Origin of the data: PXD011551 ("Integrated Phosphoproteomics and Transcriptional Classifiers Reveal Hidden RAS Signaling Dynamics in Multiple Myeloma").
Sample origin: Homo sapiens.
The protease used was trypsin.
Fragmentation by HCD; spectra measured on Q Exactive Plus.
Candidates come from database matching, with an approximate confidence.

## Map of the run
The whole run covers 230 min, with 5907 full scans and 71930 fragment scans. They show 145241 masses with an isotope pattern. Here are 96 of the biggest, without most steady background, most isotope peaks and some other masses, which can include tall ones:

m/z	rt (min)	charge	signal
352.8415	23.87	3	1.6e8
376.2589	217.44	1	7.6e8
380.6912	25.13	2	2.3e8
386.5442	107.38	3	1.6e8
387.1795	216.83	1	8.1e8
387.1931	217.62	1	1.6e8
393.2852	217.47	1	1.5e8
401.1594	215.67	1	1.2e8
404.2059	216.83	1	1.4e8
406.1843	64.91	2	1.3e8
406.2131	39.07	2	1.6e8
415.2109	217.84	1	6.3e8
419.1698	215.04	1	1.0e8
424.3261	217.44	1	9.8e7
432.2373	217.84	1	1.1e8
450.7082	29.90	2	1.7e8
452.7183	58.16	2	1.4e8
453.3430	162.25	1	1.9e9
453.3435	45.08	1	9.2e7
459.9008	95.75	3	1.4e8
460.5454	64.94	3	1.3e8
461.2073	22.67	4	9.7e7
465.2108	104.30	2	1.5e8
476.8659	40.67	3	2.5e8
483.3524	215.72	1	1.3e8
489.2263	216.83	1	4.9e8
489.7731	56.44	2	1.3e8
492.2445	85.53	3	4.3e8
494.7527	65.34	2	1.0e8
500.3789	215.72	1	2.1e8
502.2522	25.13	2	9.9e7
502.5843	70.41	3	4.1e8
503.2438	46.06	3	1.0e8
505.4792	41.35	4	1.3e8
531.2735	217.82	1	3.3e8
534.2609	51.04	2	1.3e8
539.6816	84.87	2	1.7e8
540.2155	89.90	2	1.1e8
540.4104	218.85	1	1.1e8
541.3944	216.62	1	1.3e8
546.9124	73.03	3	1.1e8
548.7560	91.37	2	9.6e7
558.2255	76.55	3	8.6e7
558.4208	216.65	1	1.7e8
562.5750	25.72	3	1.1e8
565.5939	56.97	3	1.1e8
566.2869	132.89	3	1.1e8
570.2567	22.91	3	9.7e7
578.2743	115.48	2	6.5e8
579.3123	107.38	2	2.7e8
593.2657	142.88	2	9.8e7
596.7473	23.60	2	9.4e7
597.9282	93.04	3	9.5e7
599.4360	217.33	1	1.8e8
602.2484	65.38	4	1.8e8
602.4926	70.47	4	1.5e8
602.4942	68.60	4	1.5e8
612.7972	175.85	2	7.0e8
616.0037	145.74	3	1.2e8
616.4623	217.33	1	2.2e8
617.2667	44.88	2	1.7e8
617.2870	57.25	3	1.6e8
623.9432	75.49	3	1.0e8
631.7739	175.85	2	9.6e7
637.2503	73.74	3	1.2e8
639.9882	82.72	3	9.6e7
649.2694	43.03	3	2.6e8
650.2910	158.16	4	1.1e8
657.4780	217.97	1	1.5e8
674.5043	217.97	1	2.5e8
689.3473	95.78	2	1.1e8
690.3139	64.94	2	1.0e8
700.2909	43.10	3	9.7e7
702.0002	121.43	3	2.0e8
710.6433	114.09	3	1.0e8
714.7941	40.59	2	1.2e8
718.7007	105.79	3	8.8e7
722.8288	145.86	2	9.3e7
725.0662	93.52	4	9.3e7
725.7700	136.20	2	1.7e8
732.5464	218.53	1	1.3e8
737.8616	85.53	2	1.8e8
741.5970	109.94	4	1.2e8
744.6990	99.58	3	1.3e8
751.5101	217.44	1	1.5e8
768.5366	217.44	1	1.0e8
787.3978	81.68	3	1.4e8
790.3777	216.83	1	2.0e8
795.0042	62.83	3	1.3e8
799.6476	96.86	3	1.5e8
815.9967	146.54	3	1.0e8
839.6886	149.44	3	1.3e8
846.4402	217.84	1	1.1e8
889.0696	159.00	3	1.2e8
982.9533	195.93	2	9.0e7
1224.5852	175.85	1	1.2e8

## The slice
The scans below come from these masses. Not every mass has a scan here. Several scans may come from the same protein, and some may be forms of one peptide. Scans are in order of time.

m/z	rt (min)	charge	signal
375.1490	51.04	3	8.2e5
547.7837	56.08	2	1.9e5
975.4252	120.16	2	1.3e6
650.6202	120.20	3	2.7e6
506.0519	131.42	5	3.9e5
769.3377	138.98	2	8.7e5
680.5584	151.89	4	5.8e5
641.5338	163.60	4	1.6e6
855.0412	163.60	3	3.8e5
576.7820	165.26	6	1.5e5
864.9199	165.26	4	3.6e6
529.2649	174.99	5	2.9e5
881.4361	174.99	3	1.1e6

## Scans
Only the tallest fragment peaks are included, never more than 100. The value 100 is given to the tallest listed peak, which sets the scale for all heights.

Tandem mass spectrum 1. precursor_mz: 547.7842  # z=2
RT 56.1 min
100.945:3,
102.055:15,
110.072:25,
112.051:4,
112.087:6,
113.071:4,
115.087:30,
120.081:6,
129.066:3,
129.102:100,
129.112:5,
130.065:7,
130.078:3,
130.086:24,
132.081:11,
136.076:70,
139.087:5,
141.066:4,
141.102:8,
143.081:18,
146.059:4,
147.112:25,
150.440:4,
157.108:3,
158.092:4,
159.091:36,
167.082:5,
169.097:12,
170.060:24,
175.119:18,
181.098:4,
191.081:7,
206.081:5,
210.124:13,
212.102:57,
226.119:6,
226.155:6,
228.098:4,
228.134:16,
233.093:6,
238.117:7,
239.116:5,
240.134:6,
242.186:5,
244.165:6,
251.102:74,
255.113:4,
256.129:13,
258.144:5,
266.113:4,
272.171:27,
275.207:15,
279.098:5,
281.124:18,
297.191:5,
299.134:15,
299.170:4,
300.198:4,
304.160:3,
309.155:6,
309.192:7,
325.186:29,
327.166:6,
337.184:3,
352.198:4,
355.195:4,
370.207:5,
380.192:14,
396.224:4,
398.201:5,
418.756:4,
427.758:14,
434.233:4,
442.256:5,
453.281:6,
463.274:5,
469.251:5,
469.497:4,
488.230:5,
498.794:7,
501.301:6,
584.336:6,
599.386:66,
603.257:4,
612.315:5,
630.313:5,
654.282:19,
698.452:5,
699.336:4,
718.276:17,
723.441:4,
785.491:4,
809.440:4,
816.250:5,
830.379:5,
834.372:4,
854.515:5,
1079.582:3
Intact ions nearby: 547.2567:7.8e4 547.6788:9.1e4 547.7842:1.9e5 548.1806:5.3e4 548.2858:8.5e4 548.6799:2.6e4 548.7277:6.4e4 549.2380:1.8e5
Suggested sequence: AAS(ph)SVPNLKK
Match confidence: good
Lower-ranked matches: AASS(ph)VPNLKK - speculative
Peak labels under the best match:
- 129.102: y1-18
- 599.386: y5
- 212.102: b3-98
- 115.087: a2
- 325.186: internal PNL
- 147.112: y1
- 130.086: y1-17
- 143.081: b2
- 299.134: b4-98
- 275.207: y2
- 427.758: y8-98^2+
- 498.794: prec-98^2+
- 453.281: internal PNLK
- 398.201: b5-98
- 698.452: y6
- 463.274: y9-98^2+
- 854.515: y8-98
- 785.491: y7
- 300.198: y5^2+

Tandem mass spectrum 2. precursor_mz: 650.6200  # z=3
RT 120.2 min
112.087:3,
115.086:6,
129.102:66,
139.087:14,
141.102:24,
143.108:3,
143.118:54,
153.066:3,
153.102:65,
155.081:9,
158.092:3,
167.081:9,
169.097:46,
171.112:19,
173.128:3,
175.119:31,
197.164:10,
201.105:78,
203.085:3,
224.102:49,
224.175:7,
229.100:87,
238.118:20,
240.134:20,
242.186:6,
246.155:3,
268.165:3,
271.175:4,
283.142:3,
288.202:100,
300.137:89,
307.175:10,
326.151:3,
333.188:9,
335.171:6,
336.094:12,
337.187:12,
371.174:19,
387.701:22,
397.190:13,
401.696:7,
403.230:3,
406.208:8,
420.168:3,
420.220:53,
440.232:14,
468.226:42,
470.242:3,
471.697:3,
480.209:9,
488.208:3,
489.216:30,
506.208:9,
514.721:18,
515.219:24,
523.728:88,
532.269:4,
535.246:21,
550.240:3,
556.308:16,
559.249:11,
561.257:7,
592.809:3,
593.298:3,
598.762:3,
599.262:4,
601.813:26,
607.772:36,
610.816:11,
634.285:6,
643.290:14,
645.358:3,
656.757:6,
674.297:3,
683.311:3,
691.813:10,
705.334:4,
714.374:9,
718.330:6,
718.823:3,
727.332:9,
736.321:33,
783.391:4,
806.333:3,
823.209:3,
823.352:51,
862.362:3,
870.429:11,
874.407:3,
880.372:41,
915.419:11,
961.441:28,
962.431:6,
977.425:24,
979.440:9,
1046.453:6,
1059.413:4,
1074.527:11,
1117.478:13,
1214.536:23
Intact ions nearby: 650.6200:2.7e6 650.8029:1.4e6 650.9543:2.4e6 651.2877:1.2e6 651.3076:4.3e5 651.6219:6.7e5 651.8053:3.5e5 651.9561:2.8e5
Suggested sequence: AVPMAPAPAS(ph)PGSSNDSSAR
Match confidence: firm
Peak labels:
- 300.137: internal PMA
- 523.728: y11-98^2+
- 153.102: b2-18
- 143.118: a2
- 420.220: y4
- 823.352: y8
- 468.226: internal PMAPA
- 880.372: y9
- 607.772: y13-98^2+
- 736.321: y7
- 175.119: y1
- 489.216: y10^2+
- 977.425: y10
- 535.246: y5
- 240.134: internal APA
- 371.174: internal MAPA
- 171.112: b2
- 643.290: y14-98^2+
- 1117.478: y12-98
- 397.190: internal PMAP
- 336.094: internal PAS(ph)
- 337.187: internal APAP
- 559.249: y12-98^2+
- 691.813: y15-98^2+
- 480.209: y10-18^2+
- 333.188: y3
- 727.332: y16-98^2+
- 656.757: y13^2+
- 1046.453: y11-98
- 158.092: y1-17
- 268.165: b3
- 862.362: y9-18
- 246.155: y2
- 470.242: b5
- 112.087: imm. R-17

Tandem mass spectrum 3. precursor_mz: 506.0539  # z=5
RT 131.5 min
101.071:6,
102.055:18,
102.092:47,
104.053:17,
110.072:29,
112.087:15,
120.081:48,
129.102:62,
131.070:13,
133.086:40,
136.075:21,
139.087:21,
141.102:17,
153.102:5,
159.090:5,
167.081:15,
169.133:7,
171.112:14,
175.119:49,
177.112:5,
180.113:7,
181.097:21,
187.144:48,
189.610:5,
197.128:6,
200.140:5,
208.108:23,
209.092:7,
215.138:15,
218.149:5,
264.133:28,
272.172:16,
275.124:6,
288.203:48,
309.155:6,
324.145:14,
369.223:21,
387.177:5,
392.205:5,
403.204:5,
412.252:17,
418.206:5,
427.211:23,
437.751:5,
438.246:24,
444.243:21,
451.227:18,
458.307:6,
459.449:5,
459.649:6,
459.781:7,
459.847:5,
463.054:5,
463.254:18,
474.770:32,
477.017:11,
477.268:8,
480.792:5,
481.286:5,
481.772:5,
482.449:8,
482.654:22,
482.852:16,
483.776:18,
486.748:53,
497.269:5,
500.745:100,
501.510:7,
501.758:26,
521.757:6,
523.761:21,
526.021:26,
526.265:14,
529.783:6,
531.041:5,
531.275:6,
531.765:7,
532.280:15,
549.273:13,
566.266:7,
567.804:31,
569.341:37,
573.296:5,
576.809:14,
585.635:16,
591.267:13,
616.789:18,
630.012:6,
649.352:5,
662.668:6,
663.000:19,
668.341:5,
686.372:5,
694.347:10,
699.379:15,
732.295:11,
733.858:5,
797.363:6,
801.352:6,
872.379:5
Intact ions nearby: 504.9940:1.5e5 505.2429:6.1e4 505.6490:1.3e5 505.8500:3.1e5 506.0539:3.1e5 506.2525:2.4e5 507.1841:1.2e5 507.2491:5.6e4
Suggested sequence: KAPSTSHSGFPPVAN(deam)GPRS(ph)PPSLR at M+1
Match confidence: fair
Peak labels:
- 500.745: b10^2+
- 175.119: y1
- 288.203: y2
- 120.081: imm. F
- 569.341: y5
- 474.770: y9-98^2+
- 567.804: y11-98^2+
- 110.072: imm. H
- 427.211: b9^2+
- 523.761: y9^2+
- 616.789: y11^2+
- 112.087: imm. R-17
- 532.280: y10-98^2+
- 549.273: b11^2+
- 418.206: b9-18^2+
- 200.140: b2

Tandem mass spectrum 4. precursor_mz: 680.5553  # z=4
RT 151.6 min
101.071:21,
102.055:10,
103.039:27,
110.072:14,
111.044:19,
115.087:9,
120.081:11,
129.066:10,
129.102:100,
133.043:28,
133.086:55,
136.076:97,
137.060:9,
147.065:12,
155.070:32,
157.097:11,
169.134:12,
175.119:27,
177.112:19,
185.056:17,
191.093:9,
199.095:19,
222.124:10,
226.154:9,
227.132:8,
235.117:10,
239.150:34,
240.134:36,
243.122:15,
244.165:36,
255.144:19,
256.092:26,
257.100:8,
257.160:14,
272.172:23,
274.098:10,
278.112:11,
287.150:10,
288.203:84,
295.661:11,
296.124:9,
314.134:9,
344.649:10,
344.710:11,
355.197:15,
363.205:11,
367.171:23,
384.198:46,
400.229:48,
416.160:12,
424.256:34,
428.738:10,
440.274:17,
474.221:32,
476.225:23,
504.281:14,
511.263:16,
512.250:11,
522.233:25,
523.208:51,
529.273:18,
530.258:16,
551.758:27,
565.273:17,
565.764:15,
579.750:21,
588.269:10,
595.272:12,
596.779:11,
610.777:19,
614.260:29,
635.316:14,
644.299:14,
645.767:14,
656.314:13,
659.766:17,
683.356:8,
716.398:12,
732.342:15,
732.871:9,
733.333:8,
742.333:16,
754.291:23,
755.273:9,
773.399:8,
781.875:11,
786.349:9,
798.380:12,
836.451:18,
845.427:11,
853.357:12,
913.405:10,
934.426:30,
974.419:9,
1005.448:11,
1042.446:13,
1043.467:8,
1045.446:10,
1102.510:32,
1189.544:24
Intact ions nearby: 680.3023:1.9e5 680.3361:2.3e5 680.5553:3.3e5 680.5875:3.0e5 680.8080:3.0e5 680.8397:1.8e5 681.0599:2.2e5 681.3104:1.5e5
Suggested sequence: RSAS(ph)PHDVDLC(cam)LVSPC(cam)EFEHRK
Match confidence: fair
Lower-ranked matches: RS(ph)ASPHDVDLC(cam)LVSPC(cam)EFEHRK - speculative
Peak labels under the best match:
- 129.102: y1-18
- 523.208: b9^2+
- 384.198: b4-98
- 474.221: b9-98^2+
- 1102.510: y8
- 133.043: imm. C(cam)
- 551.758: y8^2+
- 1189.544: y9
- 367.171: b7-98^2+
- 579.750: b10^2+
- 610.777: b11-98^2+
- 659.766: b11^2+
- 440.274: y3
- 110.072: imm. H
- 595.272: y9^2+
- 416.160: b7^2+
- 120.081: imm. F
- 845.427: y6
- 1005.448: y7
- 102.055: imm. E
- 733.333: b7-98

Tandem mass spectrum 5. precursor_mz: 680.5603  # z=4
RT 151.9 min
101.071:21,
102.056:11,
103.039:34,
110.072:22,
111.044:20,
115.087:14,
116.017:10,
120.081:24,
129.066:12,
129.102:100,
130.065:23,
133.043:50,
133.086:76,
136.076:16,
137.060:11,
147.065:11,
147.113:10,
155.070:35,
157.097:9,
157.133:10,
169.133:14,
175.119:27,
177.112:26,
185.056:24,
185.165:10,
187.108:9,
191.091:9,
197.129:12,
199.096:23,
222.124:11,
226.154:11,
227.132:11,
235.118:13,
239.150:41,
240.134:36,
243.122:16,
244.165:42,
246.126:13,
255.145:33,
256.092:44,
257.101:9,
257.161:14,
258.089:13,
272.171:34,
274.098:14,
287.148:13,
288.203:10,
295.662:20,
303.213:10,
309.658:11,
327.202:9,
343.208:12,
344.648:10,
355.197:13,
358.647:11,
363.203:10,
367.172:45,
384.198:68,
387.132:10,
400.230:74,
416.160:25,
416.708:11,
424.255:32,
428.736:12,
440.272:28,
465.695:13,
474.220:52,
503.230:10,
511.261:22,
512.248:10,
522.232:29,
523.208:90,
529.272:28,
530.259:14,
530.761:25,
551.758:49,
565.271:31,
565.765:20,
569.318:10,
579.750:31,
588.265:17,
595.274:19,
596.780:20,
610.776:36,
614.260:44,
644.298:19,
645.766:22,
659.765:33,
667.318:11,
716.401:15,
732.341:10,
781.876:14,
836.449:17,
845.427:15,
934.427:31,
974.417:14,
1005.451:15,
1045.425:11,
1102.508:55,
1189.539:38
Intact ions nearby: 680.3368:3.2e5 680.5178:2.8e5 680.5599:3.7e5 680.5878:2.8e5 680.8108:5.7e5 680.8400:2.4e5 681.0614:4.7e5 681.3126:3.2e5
Suggested sequence: RSAS(ph)PHDVDLC(cam)LVSPC(cam)EFEHRK
Match confidence: tentative
Lower-ranked matches: RS(ph)ASPHDVDLC(cam)LVSPC(cam)EFEHRK - tentative
Peak labels under the best match:
- 129.102: y1-18
- 523.208: b9^2+
- 384.198: b4-98
- 1102.508: y8
- 474.220: b9-98^2+
- 133.043: imm. C(cam)
- 551.758: y8^2+
- 367.172: b7-98^2+
- 1189.539: y9
- 610.776: b11-98^2+
- 659.765: b11^2+
- 579.750: b10^2+
- 440.272: y3
- 530.761: b10-98^2+
- 416.160: b7^2+
- 120.081: imm. F
- 110.072: imm. H
- 595.274: y9^2+
- 845.427: y6
- 1005.451: y7
- 465.695: b8^2+
- 667.318: b12-98^2+
- 309.658: b6-98^2+
- 416.708: b8-98^2+
- 358.647: b6^2+
- 102.056: imm. E
- 569.318: y4
- 303.213: y2
- 503.230: y7^2+
- 147.113: y1
- 387.132: internal PC(cam)E

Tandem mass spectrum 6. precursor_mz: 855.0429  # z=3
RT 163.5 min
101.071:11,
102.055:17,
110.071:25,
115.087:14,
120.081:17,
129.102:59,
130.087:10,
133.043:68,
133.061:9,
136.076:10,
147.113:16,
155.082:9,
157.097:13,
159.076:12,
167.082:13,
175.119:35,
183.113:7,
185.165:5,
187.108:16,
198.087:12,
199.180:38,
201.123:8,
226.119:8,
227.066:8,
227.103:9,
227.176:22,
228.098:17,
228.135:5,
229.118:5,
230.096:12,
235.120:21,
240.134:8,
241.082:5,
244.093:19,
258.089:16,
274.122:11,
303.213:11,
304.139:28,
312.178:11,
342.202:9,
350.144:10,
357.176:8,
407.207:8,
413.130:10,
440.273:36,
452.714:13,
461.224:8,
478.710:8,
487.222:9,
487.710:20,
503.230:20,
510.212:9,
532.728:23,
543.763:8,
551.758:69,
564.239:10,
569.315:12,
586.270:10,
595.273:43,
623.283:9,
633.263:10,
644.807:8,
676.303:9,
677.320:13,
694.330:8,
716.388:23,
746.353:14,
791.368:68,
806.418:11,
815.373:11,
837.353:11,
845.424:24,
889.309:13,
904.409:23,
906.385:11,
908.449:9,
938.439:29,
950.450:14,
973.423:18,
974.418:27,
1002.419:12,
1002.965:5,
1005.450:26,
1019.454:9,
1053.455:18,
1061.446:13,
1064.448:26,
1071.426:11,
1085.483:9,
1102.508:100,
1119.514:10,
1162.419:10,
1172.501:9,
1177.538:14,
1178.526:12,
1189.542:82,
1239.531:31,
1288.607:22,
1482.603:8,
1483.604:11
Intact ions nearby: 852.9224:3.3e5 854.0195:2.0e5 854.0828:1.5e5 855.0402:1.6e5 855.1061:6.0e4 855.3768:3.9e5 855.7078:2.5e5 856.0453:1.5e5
Suggested sequence: SAS(ph)PHDVDLC(cam)LVSPC(cam)EFEHRK
Match confidence: good
Peak labels:
- 1102.508: y8
- 1189.542: y9
- 551.758: y8^2+
- 133.043: imm. C(cam)
- 129.102: y1-18
- 595.273: y9^2+
- 440.273: y3
- 1005.450: y7
- 1064.448: b10-98
- 110.071: imm. H
- 845.424: y6
- 716.388: y5
- 904.409: b9-98
- 532.728: b10-98^2+
- 1288.607: y10
- 235.120: internal PH
- 503.230: y7^2+
- 102.055: imm. E
- 228.098: b3-98
- 120.081: imm. F
- 187.108: internal VS
- 258.089: internal PC(cam)
- 147.113: y1
- 1177.538: b11-98
- 677.320: internal PHDVDL
- 452.714: b9-98^2+
- 889.309: b8
- 230.096: internal PC(cam)-28
- 569.315: y4
- 159.076: b2
- 274.122: internal LC(cam)
- 303.213: y2
- 1119.514: y18^2+
- 1162.419: b10
- 564.239: internal PHDVD
- 130.087: y1-17
- 586.270: y9-18^2+
- 350.144: internal PHD
- 1085.483: y8-17
- 676.303: b7-98
- 201.123: internal DL-28
- 644.807: y10^2+
- 229.118: internal DL

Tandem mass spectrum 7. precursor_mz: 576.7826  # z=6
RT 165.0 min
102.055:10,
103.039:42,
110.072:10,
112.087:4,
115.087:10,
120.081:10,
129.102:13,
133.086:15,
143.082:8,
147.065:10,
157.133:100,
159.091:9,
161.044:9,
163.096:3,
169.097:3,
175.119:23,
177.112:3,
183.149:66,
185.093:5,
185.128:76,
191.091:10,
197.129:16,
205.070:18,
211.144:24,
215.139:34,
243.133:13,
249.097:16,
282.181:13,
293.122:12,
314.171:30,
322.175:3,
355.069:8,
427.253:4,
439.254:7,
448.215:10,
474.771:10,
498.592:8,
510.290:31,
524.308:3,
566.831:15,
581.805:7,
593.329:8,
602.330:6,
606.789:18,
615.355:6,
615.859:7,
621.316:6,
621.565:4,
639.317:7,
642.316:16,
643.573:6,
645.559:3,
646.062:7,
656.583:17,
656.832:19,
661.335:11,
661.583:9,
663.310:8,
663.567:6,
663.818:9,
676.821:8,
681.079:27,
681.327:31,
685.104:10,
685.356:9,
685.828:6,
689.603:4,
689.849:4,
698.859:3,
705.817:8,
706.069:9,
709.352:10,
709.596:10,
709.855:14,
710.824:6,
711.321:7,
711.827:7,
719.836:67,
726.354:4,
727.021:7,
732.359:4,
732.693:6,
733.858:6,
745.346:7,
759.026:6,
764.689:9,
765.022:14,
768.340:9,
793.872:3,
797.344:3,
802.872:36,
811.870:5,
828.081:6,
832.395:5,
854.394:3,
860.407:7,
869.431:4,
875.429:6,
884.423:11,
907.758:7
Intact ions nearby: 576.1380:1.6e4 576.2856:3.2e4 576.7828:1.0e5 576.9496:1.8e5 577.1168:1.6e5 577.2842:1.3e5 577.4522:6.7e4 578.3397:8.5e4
Suggested sequence: ALELPLAASSIPRPRT(ph)PS(ph)PESHRSPAEGSER
Match confidence: speculative
Lower-ranked matches: ALELPLAAS(ph)SIPRPRTPS(ph)PESHRSPAEGSER - speculative; ALELPLAASS(ph)IPRPRTPS(ph)PESHRSPAEGSER - speculative
Peak labels under the best match:
- 157.133: a2
- 185.128: b2
- 719.836: y13^2+
- 802.872: y15-98^2+
- 314.171: b3
- 175.119: y1
- 606.789: y11^2+
- 282.181: internal PLA
- 102.055: imm. E
- 110.072: imm. H
- 448.215: y4
- 711.827: y13-17^2+ M+1
- 745.346: y7
- 711.321: y13-17^2+
- 710.824: y13-18^2+
- 875.429: b23^3+
- 427.253: b4
- 112.087: imm. R-17
- 797.344: y20^3+
- 524.308: b5

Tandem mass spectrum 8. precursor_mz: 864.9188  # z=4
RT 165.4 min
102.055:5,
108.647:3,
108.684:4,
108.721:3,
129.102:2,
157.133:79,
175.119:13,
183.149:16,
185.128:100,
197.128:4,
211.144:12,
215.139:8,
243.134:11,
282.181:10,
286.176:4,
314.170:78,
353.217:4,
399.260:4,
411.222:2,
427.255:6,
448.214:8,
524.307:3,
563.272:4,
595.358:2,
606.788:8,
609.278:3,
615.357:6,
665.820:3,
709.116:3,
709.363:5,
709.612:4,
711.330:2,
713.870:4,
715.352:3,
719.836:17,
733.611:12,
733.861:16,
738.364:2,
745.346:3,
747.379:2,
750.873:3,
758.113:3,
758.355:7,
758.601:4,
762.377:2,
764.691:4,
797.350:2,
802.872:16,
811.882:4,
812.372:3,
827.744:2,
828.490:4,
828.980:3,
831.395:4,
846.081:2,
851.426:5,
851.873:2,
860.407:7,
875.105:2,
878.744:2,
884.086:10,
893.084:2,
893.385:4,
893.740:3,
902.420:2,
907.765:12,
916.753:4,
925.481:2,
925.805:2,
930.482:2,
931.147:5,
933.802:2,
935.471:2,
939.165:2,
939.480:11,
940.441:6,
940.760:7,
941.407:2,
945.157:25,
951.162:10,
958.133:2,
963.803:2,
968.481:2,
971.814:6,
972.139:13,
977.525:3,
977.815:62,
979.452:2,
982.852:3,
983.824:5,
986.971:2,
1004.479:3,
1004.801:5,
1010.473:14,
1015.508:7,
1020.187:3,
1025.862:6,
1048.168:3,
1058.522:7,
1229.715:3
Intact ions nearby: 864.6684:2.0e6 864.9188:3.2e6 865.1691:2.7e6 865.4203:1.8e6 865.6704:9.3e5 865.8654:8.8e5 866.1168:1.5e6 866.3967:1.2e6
Suggested sequence: ALELPLAASSIPRPRT(ph)PS(ph)PESHRSPAEGSER at M+1
Match confidence: fair
Lower-ranked matches: ALELPLAAS(ph)SIPRPRTPS(ph)PESHRSPAEGSER at M+1 - speculative; ALELPLAASS(ph)IPRPRTPS(ph)PESHRSPAEGSER at M+1 - speculative
Peak labels under the best match:
- 185.128: b2
- 157.133: a2
- 314.170: b3
- 719.836: y13^2+
- 802.872: y15-98^2+
- 183.149: internal LP-28
- 1010.473: y27^3+
- 175.119: y1
- 211.144: internal LP
- 243.134: internal LE
- 282.181: internal PLA
- 215.139: internal LE-28
- 448.214: y4
- 606.788: y11^2+
- 860.407: prec-17^4+
- 427.255: b4
- 102.055: imm. E
- 353.217: internal PLAA
- 563.272: y10^2+
- 893.385: y16-98^2+
- 399.260: a4
- 286.176: a3
- 916.753: y24^3+
- 828.490: b16-98^2+
- 524.307: b5
- 745.346: y7
- 1048.168: y28^3+
- 797.350: y20^3+

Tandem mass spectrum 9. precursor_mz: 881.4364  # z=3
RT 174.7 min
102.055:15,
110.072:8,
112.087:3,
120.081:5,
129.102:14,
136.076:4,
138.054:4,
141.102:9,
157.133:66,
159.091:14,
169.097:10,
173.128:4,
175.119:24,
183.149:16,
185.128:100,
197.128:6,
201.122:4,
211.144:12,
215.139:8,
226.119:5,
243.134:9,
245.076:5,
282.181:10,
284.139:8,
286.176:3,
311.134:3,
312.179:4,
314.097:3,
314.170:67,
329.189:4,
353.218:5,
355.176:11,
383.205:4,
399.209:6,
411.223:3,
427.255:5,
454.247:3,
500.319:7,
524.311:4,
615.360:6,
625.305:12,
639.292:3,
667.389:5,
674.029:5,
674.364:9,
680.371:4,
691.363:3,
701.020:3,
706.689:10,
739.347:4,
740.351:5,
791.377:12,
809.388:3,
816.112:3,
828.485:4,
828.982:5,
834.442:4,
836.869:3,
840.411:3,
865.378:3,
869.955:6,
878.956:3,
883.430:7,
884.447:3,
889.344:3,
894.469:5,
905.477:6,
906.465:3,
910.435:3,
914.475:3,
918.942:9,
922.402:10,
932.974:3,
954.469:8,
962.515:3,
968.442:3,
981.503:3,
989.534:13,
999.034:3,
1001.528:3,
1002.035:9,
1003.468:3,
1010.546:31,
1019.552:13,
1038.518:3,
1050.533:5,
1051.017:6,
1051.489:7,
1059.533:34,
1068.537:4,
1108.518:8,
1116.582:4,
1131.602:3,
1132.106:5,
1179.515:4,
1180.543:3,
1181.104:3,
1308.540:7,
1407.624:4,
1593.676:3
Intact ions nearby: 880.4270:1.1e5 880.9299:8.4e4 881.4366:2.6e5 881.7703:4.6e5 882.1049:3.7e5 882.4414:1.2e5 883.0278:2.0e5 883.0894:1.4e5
Suggested sequence: ALELPLAASSIPRPRT(ph)PS(ph)PESHR
Match confidence: tentative
Lower-ranked matches: ALELPLAAS(ph)SIPRPRTPS(ph)PESHR - speculative; ALELPLAAS(ph)S(ph)IPRPRTPSPESHR - speculative; ALELPLAASS(ph)IPRPRTPS(ph)PESHR - speculative
Peak labels under the best match:
- 185.128: b2
- 314.170: b3
- 157.133: a2
- 1059.533: y19-98^2+
- 175.119: y1
- 183.149: internal LP-28
- 102.055: imm. E
- 625.305: y5
- 791.377: y7-98
- 211.144: internal LP
- 282.181: internal PLA
- 243.134: internal LE
- 918.942: y16-98^2+
- 954.469: y17-98^2+
- 110.072: imm. H
- 1108.518: y19^2+
- 215.139: internal LE-28
- 1051.489: y18-17^2+
- 883.430: y15-98^2+
- 399.209: y3
- 828.982: b16-98^2+ M+1
- 427.255: b4
- 353.218: internal PLAA
- 201.122: internal SI
- 828.485: b16-98^2+
- 173.128: internal SI-28
- 312.179: y2
- 524.311: b5
- 286.176: a3
- 112.087: imm. R-17
- 836.869: y13-17^2+

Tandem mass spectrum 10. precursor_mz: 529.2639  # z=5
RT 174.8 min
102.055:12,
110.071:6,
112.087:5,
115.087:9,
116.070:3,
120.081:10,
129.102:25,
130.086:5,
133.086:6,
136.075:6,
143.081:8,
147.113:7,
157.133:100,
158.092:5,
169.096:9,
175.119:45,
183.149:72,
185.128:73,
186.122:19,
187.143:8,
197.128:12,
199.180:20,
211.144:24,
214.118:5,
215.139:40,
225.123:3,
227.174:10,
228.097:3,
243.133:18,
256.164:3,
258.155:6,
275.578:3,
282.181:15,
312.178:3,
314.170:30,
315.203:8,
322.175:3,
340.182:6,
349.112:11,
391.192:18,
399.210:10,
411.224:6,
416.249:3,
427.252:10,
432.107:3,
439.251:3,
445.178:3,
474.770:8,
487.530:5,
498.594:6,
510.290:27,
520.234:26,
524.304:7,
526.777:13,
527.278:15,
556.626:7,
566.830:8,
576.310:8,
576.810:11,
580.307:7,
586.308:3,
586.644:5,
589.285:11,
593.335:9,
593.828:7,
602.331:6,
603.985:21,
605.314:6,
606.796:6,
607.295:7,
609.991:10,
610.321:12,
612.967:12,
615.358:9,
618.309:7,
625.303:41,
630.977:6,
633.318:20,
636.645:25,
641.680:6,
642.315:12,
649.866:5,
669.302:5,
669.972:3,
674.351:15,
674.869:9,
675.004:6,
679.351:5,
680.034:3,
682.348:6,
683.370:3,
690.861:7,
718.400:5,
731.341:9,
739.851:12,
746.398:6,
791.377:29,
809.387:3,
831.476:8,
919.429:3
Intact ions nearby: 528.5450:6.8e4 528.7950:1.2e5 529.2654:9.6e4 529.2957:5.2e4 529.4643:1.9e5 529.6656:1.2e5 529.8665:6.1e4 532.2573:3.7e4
Suggested sequence: ALELPLAASSIPRPRT(ph)PS(ph)PESHR
Match confidence: fair
Lower-ranked matches: ALELPLAAS(ph)SIPRPRTPS(ph)PESHR - speculative; ALELPLAASS(ph)IPRPRTPS(ph)PESHR - speculative
Peak labels under the best match:
- 157.133: a2
- 185.128: b2
- 175.119: y1
- 625.303: y5
- 314.170: b3
- 791.377: y7-98
- 282.181: internal PLA
- 527.278: internal PLAASS
- 739.851: y12-98^2+
- 102.055: imm. E
- 399.210: y3
- 427.252: b4
- 524.304: b5
- 607.295: y5-18
- 110.071: imm. H
- 669.302: y17^3+
- 112.087: imm. R-17
- 158.092: y1-17
- 445.178: y7^2+
- 312.178: y2
- 256.164: internal LAA

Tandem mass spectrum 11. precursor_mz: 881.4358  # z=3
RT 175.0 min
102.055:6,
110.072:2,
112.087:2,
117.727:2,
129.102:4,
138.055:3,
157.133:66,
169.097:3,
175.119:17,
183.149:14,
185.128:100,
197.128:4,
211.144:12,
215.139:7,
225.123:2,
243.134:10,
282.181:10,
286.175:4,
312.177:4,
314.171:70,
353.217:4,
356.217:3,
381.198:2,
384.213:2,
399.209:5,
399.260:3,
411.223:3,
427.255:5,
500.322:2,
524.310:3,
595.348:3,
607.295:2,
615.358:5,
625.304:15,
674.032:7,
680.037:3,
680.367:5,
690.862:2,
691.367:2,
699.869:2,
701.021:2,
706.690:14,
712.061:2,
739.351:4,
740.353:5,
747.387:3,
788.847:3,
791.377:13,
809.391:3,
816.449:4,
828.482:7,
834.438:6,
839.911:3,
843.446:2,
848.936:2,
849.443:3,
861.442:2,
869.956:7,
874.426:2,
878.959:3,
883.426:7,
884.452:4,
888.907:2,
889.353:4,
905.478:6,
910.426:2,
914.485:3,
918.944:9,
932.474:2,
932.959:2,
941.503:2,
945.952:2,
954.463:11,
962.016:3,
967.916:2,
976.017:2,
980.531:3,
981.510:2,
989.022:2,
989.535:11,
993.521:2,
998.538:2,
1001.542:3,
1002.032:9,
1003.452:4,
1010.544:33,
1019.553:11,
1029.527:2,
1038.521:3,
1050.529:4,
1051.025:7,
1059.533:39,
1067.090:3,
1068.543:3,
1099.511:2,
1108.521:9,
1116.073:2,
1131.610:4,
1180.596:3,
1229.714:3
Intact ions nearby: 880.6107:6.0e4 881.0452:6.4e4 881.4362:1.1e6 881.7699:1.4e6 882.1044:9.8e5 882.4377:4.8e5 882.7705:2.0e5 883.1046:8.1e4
Suggested sequence: ALELPLAASSIPRPRT(ph)PS(ph)PESHR
Match confidence: fair
Lower-ranked matches: ALELPLAASS(ph)IPRPRTPS(ph)PESHR - speculative
Peak labels under the best match:
- 185.128: b2
- 314.171: b3
- 157.133: a2
- 1059.533: y19-98^2+
- 175.119: y1
- 625.304: y5
- 183.149: internal LP-28
- 791.377: y7-98
- 211.144: internal LP
- 954.463: y17-98^2+
- 282.181: internal PLA
- 243.134: internal LE
- 918.944: y16-98^2+
- 1108.521: y19^2+
- 828.482: b16-98^2+
- 883.426: y15-98^2+
- 215.139: internal LE-28
- 102.055: imm. E
- 399.209: y3
- 427.255: b4
- 889.353: y7
- 353.217: internal PLAA
- 1003.452: y17^2+
- 286.175: a3
- 312.177: y2
- 356.217: internal LEL
- 399.260: a4
- 1180.596: y21-98^2+
- 524.310: b5
- 788.847: y12^2+
- 839.911: y14-98^2+
- 1116.073: y20-98^2+
- 381.198: y3-18
- 112.087: imm. R-17
- 1099.511: y19-18^2+
- 110.072: imm. H
- 607.295: y5-18
- 888.907: y14^2+
- 225.123: internal LE-18

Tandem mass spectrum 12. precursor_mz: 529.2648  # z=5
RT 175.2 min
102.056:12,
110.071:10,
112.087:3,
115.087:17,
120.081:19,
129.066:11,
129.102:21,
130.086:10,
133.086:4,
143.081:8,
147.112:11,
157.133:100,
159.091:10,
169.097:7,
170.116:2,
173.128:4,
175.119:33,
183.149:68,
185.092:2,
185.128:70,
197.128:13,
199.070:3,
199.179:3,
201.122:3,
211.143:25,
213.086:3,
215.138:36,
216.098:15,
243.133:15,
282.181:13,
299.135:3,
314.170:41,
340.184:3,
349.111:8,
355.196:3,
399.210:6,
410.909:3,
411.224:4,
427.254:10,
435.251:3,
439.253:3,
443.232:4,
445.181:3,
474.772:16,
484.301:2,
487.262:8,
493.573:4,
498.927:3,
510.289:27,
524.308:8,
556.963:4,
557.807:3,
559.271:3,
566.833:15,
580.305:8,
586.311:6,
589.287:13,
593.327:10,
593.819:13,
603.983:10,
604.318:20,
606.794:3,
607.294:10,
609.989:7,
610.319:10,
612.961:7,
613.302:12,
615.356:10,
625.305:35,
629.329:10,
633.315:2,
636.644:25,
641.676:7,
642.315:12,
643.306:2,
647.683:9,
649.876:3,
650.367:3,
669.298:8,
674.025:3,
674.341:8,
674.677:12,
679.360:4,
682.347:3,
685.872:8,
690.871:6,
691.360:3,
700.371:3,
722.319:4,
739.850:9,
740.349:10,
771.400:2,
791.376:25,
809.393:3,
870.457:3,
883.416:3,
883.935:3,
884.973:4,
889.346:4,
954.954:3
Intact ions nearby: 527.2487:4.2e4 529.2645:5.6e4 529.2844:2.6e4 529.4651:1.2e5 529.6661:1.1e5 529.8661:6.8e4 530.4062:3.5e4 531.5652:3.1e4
Suggested sequence: ALELPLAASSIPRPRT(ph)PS(ph)PESHR
Match confidence: fair
Lower-ranked matches: ALELPLAAS(ph)SIPRPRTPS(ph)PESHR - speculative; ALELPLAASS(ph)IPRPRTPS(ph)PESHR - speculative
Peak labels under the best match:
- 157.133: a2
- 185.128: b2
- 314.170: b3
- 625.305: y5
- 175.119: y1
- 791.376: y7-98
- 282.181: internal PLA
- 102.056: imm. E
- 607.294: y5-18
- 740.349: y12-98^2+ M+1
- 427.254: b4
- 110.071: imm. H
- 739.850: y12-98^2+
- 524.308: b5
- 669.298: y17^3+
- 399.210: y3
- 889.346: y7
- 445.181: y7^2+
- 112.087: imm. R-17
- 883.416: y15-98^2+
- 340.184: internal ELP

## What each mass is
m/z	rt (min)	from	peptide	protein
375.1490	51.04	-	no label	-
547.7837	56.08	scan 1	AAS(ph)SVPNLKK (site uncertain)	MAP1S
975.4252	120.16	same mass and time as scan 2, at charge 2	AVPMAPAPAS(ph)PGSSNDSSAR	MAP1S
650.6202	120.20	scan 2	AVPMAPAPAS(ph)PGSSNDSSAR	MAP1S
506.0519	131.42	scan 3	KAPSTSHSGFPPVAN(deam)GPRS(ph)PPSLR at M+1 (uncertain)	MAP1S, if the peptide is right
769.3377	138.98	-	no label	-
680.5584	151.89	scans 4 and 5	RSAS(ph)PHDVDLC(cam)LVSPC(cam)EFEHRK (site uncertain)	MAP1S
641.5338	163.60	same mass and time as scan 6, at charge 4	SAS(ph)PHDVDLC(cam)LVSPC(cam)EFEHRK	MAP1S
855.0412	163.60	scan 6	SAS(ph)PHDVDLC(cam)LVSPC(cam)EFEHRK	MAP1S
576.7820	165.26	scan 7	ALELPLAASSIPRPRT(ph)PS(ph)PESHRSPAEGSER (only a guess)	MAP1S, if the peptide is right
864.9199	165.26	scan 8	ALELPLAASSIPRPRT(ph)PS(ph)PESHRSPAEGSER at M+1 (site uncertain)	MAP1S
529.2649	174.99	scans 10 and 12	ALELPLAASSIPRPRT(ph)PS(ph)PESHR (site uncertain)	MAP1S
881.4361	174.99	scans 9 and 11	ALELPLAASSIPRPRT(ph)PS(ph)PESHR (site uncertain)	MAP1S

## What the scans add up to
- Scans 1, 2, 4, 5, 6, 8, 9, 10, 11 and 12: 6 peptides of Microtubule-associated protein 1S (MAP1S, Q66K74). These scans cover residues 544-553, 623-653 and 728-769 of its 1059 residues. Scans 3 and 7 may belong here too.